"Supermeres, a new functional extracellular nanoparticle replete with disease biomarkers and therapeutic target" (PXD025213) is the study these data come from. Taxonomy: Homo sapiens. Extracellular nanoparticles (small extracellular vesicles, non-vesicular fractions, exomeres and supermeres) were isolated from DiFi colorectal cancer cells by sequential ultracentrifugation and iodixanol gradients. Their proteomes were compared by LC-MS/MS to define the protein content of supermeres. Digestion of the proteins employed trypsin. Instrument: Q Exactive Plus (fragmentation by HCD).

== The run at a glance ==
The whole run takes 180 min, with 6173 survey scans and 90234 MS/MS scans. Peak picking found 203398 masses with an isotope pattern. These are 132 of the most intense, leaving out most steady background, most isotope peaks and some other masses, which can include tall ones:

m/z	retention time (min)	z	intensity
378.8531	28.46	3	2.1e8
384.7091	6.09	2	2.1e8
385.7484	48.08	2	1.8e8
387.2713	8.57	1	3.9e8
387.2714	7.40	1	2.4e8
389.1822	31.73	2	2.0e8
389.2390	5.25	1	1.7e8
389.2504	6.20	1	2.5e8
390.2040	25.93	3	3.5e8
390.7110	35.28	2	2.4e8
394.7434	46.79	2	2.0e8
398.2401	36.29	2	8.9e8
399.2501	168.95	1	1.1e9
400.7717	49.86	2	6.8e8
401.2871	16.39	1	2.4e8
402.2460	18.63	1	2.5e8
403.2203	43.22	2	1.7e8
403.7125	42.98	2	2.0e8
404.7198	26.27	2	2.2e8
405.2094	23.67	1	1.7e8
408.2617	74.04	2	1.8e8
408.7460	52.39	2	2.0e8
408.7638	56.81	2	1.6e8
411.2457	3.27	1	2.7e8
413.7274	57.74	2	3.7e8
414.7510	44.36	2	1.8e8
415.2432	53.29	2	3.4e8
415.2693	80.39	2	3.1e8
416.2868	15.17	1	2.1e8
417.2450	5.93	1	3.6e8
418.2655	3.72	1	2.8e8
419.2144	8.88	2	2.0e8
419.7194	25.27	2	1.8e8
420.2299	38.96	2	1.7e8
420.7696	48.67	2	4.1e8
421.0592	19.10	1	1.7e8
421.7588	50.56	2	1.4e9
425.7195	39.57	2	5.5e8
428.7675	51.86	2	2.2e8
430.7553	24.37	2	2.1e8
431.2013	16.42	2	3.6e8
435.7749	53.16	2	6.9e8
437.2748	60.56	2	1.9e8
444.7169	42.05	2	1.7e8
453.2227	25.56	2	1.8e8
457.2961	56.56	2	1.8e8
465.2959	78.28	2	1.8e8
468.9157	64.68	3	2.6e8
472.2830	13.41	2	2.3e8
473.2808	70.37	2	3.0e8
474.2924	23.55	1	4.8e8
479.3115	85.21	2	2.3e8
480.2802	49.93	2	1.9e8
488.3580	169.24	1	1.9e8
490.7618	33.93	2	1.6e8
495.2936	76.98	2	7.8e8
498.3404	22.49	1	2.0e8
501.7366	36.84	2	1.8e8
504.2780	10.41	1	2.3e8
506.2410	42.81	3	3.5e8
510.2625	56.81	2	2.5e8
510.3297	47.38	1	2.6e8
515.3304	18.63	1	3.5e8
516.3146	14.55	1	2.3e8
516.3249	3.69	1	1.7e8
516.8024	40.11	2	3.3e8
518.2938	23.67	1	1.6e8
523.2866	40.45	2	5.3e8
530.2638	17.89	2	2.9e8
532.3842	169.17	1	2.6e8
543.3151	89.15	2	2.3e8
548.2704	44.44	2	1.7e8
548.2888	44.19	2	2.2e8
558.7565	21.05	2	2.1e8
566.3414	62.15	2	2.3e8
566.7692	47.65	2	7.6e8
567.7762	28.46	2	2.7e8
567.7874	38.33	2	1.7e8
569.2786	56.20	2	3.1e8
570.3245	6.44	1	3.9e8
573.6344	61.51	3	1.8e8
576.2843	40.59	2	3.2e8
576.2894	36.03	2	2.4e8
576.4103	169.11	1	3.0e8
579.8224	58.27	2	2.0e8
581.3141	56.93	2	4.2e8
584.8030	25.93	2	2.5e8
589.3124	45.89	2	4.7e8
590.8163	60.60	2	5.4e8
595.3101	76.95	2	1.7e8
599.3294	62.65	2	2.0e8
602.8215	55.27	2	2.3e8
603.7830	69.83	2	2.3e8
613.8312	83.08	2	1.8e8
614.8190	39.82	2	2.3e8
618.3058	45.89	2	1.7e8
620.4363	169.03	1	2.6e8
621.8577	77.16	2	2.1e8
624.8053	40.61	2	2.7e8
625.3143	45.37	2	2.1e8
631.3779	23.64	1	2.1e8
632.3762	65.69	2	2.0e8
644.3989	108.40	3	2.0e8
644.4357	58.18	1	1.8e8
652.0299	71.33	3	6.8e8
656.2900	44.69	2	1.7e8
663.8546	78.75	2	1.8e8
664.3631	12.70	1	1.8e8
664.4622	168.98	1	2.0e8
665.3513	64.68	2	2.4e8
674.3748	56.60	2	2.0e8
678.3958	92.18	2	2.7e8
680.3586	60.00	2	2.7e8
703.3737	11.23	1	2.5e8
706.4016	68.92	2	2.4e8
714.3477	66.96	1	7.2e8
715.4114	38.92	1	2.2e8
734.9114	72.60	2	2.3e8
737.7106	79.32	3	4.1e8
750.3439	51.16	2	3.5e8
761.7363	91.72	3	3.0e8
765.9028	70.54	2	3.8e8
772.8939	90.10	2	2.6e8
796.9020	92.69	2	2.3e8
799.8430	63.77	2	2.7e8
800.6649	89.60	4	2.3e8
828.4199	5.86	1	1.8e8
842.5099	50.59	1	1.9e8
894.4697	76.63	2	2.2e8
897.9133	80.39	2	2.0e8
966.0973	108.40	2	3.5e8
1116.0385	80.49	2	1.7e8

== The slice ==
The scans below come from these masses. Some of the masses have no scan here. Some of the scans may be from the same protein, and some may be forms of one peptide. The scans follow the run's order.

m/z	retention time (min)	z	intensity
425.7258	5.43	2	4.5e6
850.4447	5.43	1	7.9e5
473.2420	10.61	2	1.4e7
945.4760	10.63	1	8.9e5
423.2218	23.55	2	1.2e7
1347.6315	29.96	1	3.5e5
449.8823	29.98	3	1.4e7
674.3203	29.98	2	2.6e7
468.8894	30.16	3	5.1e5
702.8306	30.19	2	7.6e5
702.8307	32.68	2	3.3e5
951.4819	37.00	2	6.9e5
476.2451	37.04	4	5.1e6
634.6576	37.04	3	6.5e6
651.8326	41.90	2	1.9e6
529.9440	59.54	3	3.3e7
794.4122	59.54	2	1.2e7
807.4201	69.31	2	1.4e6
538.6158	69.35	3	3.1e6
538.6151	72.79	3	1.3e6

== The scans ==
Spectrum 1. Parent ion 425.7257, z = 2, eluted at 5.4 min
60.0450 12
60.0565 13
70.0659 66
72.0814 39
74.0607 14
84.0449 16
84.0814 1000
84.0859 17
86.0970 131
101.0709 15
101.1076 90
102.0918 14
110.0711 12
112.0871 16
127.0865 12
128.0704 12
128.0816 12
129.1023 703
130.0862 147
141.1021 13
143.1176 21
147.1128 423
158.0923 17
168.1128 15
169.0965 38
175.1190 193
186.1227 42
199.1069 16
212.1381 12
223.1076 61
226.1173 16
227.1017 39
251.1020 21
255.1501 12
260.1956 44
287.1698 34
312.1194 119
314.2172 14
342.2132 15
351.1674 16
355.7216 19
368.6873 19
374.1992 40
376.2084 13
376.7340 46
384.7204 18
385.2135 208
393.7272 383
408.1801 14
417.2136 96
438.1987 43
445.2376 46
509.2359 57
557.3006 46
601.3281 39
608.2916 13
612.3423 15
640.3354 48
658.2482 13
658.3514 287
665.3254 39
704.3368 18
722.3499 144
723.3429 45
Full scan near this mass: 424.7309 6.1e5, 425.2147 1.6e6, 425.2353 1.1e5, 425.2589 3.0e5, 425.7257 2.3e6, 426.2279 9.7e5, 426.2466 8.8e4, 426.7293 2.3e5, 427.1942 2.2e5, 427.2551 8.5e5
Interpretation: KGGVASGM[+15.9949]K
Confidence in the match: confident
Lower-ranked matches: nothing close
Matched peaks: 60.05 -> S immonium, 72.08 -> V immonium, 84.08 -> K-NH3 immonium, 101.11 -> a1, 129.10 -> y1-H2O, 130.09 -> y1-NH3, 147.11 -> y1, 168.11 -> b2-H2O, 169.10 -> b2-NH3, 186.12 -> b2, 226.12 -> b3-NH3, 287.17 -> y3-CH4SO, 314.22 -> a4, 342.21 -> b4, 351.17 -> y3, 374.20 -> y4-CH4SO, 393.73 -> p-CH4SO²⁺, 417.21 -> p-NH3²⁺, 438.20 -> y4, 445.24 -> y5-CH4SO, 509.24 -> y5, 557.30 -> b7, 601.33 -> y7-CH4SO, 640.34 -> b8-CH4SO, 658.35 -> y8-CH4SO, 665.33 -> y7, 704.34 -> b8, 722.35 -> y8

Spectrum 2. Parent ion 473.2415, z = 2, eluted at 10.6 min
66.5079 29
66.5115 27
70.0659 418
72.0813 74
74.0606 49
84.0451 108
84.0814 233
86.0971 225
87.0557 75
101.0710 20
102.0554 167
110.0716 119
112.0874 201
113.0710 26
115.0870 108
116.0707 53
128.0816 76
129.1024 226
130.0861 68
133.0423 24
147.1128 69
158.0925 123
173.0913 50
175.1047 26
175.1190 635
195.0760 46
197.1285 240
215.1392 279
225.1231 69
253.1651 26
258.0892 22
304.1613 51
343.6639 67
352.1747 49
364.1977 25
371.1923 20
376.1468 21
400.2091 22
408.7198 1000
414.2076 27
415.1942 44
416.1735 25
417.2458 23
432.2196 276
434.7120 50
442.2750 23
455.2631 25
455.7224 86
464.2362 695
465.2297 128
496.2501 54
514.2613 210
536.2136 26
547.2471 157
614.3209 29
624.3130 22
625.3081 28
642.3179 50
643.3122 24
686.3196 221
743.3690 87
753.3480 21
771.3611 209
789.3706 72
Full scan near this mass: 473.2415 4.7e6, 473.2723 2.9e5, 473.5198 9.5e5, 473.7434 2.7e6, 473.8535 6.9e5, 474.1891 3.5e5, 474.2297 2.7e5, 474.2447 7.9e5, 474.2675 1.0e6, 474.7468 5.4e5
Interpretation: EIRDQER
Confidence in the match: confident
Lower-ranked matches: nothing close
Matched peaks: 84.05 -> E-H2O immonium, 86.10 -> L/I immonium, 101.07 -> Q immonium, 102.06 -> a1, 112.09 -> R-NH3 immonium, 158.09 -> y1-NH3, 175.12 -> y1, 215.14 -> a2, 225.12 -> b2-H2O, 304.16 -> y2, 343.66 -> y5-NH3²⁺, 352.17 -> y5²⁺, 400.21 -> y6-NH3²⁺, 408.72 -> y6²⁺, 414.21 -> y3-H2O, 415.19 -> y3-NH3, 432.22 -> y3, 464.24 -> p-H2O²⁺, 496.25 -> b4-H2O, 514.26 -> b4, 547.25 -> y4, 614.32 -> a5, 624.31 -> b5-H2O, 642.32 -> b5, 686.32 -> y5-NH3, 743.37 -> a6, 753.35 -> b6-H2O, 771.36 -> b6

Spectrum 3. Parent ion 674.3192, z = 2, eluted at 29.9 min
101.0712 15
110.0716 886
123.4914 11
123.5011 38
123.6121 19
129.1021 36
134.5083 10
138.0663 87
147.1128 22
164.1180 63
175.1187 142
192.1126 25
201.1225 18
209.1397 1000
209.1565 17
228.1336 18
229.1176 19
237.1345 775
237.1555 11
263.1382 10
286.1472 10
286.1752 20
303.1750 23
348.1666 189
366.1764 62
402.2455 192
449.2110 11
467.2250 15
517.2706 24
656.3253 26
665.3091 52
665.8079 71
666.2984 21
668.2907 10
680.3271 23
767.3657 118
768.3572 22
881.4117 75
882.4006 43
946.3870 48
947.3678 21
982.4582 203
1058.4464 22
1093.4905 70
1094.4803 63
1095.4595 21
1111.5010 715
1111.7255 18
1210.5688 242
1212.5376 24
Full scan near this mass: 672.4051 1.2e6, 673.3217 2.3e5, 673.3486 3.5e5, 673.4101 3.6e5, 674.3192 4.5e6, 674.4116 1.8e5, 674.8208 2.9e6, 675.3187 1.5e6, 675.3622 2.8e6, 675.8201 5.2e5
Interpretation: HVETNSYDVQR
Confidence in the match: confident
Lower-ranked matches: nothing close
Matched peaks: 101.07 -> Q immonium, 110.07 -> H immonium, 175.12 -> y1, 201.12 -> int VE-CO, 209.14 -> a2, 228.13 -> int VQ, 229.12 -> int VE, 237.13 -> b2, 286.15 -> y2-NH3, 303.18 -> y2, 348.17 -> b3-H2O, 366.18 -> b3, 402.25 -> y3, 449.21 -> b4-H2O, 467.23 -> b4, 517.27 -> y4, 665.31 -> p-H2O²⁺, 665.81 -> p-NH3²⁺, 767.37 -> y6, 881.41 -> y7, 946.39 -> b8, 982.46 -> y8, 1093.49 -> y9-H2O, 1094.48 -> y9-NH3, 1111.50 -> y9, 1210.57 -> y10

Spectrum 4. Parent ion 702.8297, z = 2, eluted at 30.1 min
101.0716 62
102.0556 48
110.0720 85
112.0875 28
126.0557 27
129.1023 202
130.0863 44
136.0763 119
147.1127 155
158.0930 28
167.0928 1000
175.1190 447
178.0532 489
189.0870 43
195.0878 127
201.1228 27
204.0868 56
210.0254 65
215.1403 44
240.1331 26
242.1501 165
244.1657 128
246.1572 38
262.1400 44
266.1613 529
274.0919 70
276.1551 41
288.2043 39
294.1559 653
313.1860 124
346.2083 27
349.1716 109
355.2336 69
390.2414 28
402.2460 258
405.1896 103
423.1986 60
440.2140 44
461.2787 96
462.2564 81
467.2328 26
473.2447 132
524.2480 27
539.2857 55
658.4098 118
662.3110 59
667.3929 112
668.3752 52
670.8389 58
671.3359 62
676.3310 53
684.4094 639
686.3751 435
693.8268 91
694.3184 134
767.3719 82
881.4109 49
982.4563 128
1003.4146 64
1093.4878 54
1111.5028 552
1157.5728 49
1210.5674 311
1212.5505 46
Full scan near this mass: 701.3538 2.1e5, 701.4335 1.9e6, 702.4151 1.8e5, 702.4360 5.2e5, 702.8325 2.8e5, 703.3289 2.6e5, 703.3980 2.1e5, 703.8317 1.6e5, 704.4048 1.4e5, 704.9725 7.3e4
Relative to scan 3, the neutral mass is about 57.02 Da heavier. The peaks in common include scan 3's y1, y3, y6, y7, y8, y9 and y10. Shifted by that mass: that scan's b2 to 294.16, b3 to 423.20, b4 to 524.25, b8 to 1003.41.
Interpretation: H[+57.0215]VETNSYDVQR
Confidence in the match: probable
Lower-ranked matches: [+57.0215]-HVETNSYDVQR - unlikely
Localization is not certain.
Matched peaks (best match): 101.07 -> Q immonium, 102.06 -> E immonium, 110.07 -> H immonium, 112.09 -> R-NH3 immonium, 136.08 -> Y immonium, 158.09 -> y1-NH3, 167.09 -> a1, 175.12 -> y1, 266.16 -> a2, 294.16 -> b2, 402.25 -> y3, 405.19 -> b3-H2O, 423.20 -> b3, 524.25 -> b4, 693.83 -> p-H2O²⁺, 694.32 -> p-NH3²⁺, 767.37 -> y6, 881.41 -> y7, 982.46 -> y8, 1003.41 -> b8, 1093.49 -> y9-H2O, 1111.50 -> y9, 1210.57 -> y10

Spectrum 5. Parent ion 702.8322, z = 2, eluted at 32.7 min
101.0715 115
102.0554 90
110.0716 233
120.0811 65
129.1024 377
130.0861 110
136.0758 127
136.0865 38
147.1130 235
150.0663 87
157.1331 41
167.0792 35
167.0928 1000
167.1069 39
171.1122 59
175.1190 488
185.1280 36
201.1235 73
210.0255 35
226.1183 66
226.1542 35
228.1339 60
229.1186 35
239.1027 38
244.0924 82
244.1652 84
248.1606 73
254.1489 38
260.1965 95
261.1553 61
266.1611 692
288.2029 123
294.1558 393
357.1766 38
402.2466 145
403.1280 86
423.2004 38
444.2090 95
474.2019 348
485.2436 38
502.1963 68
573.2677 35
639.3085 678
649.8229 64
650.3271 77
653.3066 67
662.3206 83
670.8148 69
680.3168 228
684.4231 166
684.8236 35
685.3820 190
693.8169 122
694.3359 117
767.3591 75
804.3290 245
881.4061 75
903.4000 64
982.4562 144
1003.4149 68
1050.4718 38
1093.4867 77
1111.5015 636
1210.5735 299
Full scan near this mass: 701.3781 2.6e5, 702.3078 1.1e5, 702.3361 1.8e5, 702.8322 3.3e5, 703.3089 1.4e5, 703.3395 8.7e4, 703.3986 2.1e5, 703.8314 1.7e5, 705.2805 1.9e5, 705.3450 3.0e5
Same precursor as scan 4, but 3 min later. Recurring here: that scan's b8, y1, y3, y6, y7, y8, y9 and y10.
Interpretation: H[+57.0215]VETNSYDVQR
Confidence in the match: likely
Lower-ranked matches: [+57.0215]-HVETNSYDVQR - unlikely
Localization is not certain.
Matched peaks (best match): 101.07 -> Q immonium, 102.06 -> E immonium, 110.07 -> H immonium, 136.08 -> Y immonium, 167.09 -> a1, 175.12 -> y1, 201.12 -> int VE-CO, 228.13 -> int VQ, 229.12 -> int VE, 266.16 -> a2, 294.16 -> b2, 402.25 -> y3, 423.20 -> b3, 444.21 -> int VETN, 662.32 -> y5-H2O, 693.82 -> p-H2O²⁺, 767.36 -> y6, 881.41 -> y7, 982.46 -> y8, 1003.41 -> b8, 1093.49 -> y9-H2O, 1111.50 -> y9, 1210.57 -> y10

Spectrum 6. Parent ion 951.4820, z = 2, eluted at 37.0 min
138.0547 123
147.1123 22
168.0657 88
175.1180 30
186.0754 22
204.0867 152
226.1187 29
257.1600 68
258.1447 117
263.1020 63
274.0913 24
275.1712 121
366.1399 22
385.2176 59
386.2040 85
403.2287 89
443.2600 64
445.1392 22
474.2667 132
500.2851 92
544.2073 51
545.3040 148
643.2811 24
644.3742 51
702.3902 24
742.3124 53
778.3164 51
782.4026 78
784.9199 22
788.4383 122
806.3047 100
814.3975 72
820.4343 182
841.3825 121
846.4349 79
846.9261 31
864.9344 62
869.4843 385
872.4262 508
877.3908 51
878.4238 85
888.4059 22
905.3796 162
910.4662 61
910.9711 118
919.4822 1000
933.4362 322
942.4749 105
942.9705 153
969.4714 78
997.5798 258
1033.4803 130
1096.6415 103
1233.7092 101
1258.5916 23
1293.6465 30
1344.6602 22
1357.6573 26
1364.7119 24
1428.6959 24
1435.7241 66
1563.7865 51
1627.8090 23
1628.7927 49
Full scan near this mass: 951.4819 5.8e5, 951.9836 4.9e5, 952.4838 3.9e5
Interpretation: FDATSM[+15.9949]HVKPQVAAQQK
Confidence in the match: confident
Lower-ranked matches: nothing close
Matched peaks: 147.11 -> y1, 226.12 -> int PQ, 257.16 -> y2-H2O, 258.14 -> y2-NH3, 263.10 -> b2, 275.17 -> y2, 385.22 -> y3-H2O, 386.20 -> y3-NH3, 403.23 -> y3, 474.27 -> y4, 545.30 -> y5, 644.37 -> y6, 742.31 -> b7-CH4SO, 778.32 -> a7, 784.92 -> y14²⁺, 788.44 -> y15-CH4SO²⁺, 806.30 -> b7, 814.40 -> b15²⁺, 820.43 -> y15²⁺, 841.38 -> b8-CH4SO, 869.48 -> y8, 877.39 -> a8, 878.42 -> b16²⁺, 905.38 -> b8, 919.48 -> p-CH4SO²⁺, 942.47 -> p-H2O²⁺, 942.97 -> p-NH3²⁺, 997.58 -> y9, 1033.48 -> b9, 1096.64 -> y10, 1233.71 -> y11, 1258.59 -> b11, 1357.66 -> b12, 1428.70 -> b13, 1435.72 -> b14-CH4SO, 1563.79 -> b15-CH4SO, 1627.81 -> b15

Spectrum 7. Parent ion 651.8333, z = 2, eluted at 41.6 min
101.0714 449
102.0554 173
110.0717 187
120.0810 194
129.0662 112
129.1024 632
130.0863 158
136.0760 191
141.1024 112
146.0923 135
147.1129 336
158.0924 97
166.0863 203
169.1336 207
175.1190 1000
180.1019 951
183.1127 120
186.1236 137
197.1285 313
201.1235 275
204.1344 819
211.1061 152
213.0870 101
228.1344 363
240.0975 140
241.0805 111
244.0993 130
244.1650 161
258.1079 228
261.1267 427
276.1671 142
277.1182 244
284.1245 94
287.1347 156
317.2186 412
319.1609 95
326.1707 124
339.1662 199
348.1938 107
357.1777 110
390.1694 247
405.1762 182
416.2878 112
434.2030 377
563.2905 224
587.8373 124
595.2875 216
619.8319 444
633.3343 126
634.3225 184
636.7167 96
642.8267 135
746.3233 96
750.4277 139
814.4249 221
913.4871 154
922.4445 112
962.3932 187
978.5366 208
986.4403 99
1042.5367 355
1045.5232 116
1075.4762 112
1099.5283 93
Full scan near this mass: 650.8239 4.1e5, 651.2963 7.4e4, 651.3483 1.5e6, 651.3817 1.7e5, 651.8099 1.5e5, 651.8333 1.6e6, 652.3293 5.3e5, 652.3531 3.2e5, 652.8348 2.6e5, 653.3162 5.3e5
Interpretation: LM[+15.9949]EVM[+15.9949]NHVLGK
Confidence in the match: confident
Lower-ranked matches: nothing close
Matched peaks: 102.06 -> E immonium, 110.07 -> H immonium, 129.10 -> y1-H2O, 130.09 -> y1-NH3, 147.11 -> y1, 186.12 -> y2-H2O, 197.13 -> b2-CH4SO, 204.13 -> y2, 261.13 -> b2, 317.22 -> y3, 326.17 -> b3-CH4SO, 390.17 -> b3, 416.29 -> y4, 563.29 -> y10-CH4SO²⁺, 595.29 -> y10²⁺, 619.83 -> p-CH4SO²⁺, 642.83 -> p-H2O²⁺, 750.43 -> y7-CH4SO, 814.42 -> y7, 913.49 -> y8, 922.44 -> b8-CH4SO, 978.54 -> y9-CH4SO, 986.44 -> b8, 1042.54 -> y9, 1099.53 -> b9

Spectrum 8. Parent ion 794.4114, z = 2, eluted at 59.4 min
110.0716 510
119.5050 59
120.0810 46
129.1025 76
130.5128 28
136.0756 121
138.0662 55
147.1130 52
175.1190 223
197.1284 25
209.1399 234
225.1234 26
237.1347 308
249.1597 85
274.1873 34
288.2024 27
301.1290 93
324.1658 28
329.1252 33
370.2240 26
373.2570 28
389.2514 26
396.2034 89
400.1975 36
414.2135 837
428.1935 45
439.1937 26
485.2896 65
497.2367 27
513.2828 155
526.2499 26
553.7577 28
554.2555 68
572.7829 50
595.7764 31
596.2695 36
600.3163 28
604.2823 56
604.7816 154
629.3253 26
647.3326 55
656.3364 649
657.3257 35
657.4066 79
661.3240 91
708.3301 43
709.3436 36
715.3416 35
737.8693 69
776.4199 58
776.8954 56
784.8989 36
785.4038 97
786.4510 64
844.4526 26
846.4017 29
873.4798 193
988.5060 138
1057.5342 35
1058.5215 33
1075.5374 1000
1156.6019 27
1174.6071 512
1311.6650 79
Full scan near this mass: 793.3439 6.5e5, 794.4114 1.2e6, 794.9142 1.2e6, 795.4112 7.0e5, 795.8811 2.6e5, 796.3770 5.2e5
Interpretation: LYHVSDSEGNLVVR
Confidence in the match: confident
Lower-ranked matches: nothing close
Matched peaks: 110.07 -> H immonium, 136.08 -> Y immonium, 175.12 -> y1, 209.14 -> int HV-CO, 237.13 -> int HV, 249.16 -> a2, 274.19 -> y2, 301.13 -> int YH, 324.17 -> int HVS, 373.26 -> y3, 396.20 -> b3-H2O, 400.20 -> int YHV, 414.21 -> b3, 439.19 -> int HVSD, 485.29 -> a4, 513.28 -> b4, 600.32 -> b5, 647.33 -> y12-H2O²⁺, 656.34 -> y12²⁺, 657.41 -> y6, 715.34 -> b6, 737.87 -> y13²⁺, 785.40 -> p-H2O²⁺, 786.45 -> y7, 873.48 -> y8, 988.51 -> y9, 1057.53 -> y10-H2O, 1058.52 -> y10-NH3, 1075.54 -> y10, 1156.60 -> y11-H2O, 1174.61 -> y11, 1311.67 -> y12

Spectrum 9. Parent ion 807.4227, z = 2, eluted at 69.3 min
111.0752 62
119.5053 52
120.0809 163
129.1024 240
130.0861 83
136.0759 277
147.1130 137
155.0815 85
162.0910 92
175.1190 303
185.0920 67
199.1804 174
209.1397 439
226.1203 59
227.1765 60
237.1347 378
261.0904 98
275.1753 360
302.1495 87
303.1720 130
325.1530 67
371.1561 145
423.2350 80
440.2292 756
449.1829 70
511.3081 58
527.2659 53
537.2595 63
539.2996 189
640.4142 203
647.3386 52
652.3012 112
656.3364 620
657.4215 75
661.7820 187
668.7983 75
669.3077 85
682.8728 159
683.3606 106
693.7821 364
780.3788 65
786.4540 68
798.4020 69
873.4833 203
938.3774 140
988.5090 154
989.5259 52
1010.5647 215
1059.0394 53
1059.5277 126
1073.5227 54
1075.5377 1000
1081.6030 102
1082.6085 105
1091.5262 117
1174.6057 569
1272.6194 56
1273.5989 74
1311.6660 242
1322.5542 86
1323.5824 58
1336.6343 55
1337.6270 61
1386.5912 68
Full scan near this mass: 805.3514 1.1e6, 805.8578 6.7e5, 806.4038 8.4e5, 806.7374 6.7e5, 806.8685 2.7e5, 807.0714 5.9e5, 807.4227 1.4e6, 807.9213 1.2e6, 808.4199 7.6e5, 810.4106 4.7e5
Relative to scan 8, the neutral mass is about 26.02 Da heavier. Shared peaks include scan 8's y1, y7, y8, y9, y10, y11, y12 and y12²⁺. Moved by the same mass: that scan's b3 to 440.23, b4 to 539.30.
Interpretation: [+26.0157]-LYHVSDSEGNLVVR
Confidence in the match: probable
Lower-ranked matches: nothing close
Matched peaks: 136.08 -> Y immonium, 175.12 -> y1, 209.14 -> int HV-CO, 237.13 -> int HV, 275.18 -> a2, 303.17 -> b2, 440.23 -> b3, 539.30 -> b4, 656.34 -> y12²⁺, 786.45 -> y7, 873.48 -> y8, 988.51 -> y9, 1075.54 -> y10, 1174.61 -> y11, 1311.67 -> y12

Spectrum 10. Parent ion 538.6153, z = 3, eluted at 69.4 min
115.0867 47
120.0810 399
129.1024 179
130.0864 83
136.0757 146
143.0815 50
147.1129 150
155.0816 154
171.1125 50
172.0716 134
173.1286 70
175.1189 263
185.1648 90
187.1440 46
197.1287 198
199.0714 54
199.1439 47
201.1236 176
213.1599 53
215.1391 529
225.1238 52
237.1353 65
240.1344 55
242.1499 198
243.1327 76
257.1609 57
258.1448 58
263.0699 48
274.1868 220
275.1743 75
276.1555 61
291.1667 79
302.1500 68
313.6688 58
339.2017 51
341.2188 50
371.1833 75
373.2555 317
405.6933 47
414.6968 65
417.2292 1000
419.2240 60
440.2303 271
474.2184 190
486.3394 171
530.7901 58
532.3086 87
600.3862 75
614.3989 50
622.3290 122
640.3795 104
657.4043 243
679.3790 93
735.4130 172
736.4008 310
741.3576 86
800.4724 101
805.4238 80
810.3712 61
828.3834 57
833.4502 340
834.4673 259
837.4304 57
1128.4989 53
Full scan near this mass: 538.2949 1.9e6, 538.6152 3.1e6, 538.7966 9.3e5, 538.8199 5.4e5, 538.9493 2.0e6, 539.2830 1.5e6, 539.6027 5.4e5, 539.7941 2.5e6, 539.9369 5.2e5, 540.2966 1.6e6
Relative to scan 8, this peptide measures about 26.02 Da heavier. The peaks in common include that scan's y1, y2, y3 and y6. Shifted by that mass: that scan's b3 to 440.23, b6 to 741.36.
Interpretation: [+26.0157]-LYHVSDSEGNLVVR
Confidence in the match: probable
Lower-ranked matches: nothing close
Matched peaks: 136.08 -> Y immonium, 175.12 -> y1, 257.16 -> y2-NH3, 274.19 -> y2, 275.17 -> a2, 313.67 -> b5²⁺, 371.18 -> b6²⁺, 373.26 -> y3, 405.69 -> b7-H2O²⁺, 414.70 -> b7²⁺, 440.23 -> b3, 486.34 -> y4, 600.39 -> y5, 640.38 -> y6-NH3, 657.40 -> y6, 741.36 -> b6, 810.37 -> b7-H2O, 828.38 -> b7, 1128.50 -> b10

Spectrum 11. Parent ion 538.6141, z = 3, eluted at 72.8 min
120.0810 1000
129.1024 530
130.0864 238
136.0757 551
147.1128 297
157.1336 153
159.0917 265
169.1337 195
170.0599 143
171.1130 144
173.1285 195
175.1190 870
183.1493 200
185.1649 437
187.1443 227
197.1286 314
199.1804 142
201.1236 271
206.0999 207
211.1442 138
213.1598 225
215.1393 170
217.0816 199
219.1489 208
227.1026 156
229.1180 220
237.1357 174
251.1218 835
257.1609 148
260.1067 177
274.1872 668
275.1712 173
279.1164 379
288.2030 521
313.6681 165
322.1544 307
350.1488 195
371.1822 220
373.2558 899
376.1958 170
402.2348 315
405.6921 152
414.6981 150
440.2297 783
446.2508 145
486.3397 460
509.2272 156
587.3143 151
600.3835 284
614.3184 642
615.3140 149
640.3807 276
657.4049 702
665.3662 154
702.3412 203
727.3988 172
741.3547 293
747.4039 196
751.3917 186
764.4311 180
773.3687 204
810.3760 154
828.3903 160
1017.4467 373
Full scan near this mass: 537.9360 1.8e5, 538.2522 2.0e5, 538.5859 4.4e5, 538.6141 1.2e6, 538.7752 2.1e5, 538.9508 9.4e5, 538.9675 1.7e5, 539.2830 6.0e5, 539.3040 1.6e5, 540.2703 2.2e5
The same precursor as scan 10, but 3 min later. Recurring here: that scan's b7, b7²⁺, y1, y2, y3, y4, y5 and y6.
Interpretation: [+26.0157]-LYHVSDSEGNLVVR
Confidence in the match: likely
Lower-ranked matches: nothing close
Matched peaks: 136.08 -> Y immonium, 175.12 -> y1, 257.16 -> y2-NH3, 274.19 -> y2, 313.67 -> b5²⁺, 371.18 -> b6²⁺, 373.26 -> y3, 405.69 -> b7-H2O²⁺, 414.70 -> b7²⁺, 440.23 -> b3, 486.34 -> y4, 600.38 -> y5, 640.38 -> y6-NH3, 657.40 -> y6, 741.35 -> b6, 810.38 -> b7-H2O, 828.39 -> b7

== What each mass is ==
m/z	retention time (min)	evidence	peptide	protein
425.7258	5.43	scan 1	KGGVASGM[+15.9949]K	VIL1
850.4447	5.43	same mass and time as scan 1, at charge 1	KGGVASGM[+15.9949]K	VIL1
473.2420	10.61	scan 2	EIRDQER	VIL1
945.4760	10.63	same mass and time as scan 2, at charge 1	EIRDQER	VIL1
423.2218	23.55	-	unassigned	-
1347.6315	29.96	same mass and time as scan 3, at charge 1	HVETNSYDVQR	VIL1
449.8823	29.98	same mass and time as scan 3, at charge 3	HVETNSYDVQR	VIL1
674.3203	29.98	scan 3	HVETNSYDVQR	VIL1
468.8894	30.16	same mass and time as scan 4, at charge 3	H[+57.0215]VETNSYDVQR (site uncertain)	VIL1
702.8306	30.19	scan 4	H[+57.0215]VETNSYDVQR (site uncertain)	VIL1
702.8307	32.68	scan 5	H[+57.0215]VETNSYDVQR (site uncertain)	VIL1
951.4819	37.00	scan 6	FDATSM[+15.9949]HVKPQVAAQQK	VIL1
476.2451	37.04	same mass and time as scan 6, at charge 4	FDATSM[+15.9949]HVKPQVAAQQK	VIL1
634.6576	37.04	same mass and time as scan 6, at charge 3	FDATSM[+15.9949]HVKPQVAAQQK	VIL1
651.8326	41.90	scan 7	LM[+15.9949]EVM[+15.9949]NHVLGK	VIL1
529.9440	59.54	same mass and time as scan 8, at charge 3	LYHVSDSEGNLVVR	VIL1
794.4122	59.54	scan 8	LYHVSDSEGNLVVR	VIL1
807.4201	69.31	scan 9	[+26.0157]-LYHVSDSEGNLVVR	VIL1
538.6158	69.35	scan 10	[+26.0157]-LYHVSDSEGNLVVR	VIL1
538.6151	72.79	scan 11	[+26.0157]-LYHVSDSEGNLVVR (uncertain)	VIL1, if the peptide is right

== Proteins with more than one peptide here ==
- Scans 1, 2, 3, 4, 5, 6, 7, 8, 9 and 10: 6 peptides of Villin-1 (VIL1, P09327). These scans cover residues 119-138, 196-202, 222-232, 255-268 and 375-391 of its 827 residues. Scan 11 may belong here too.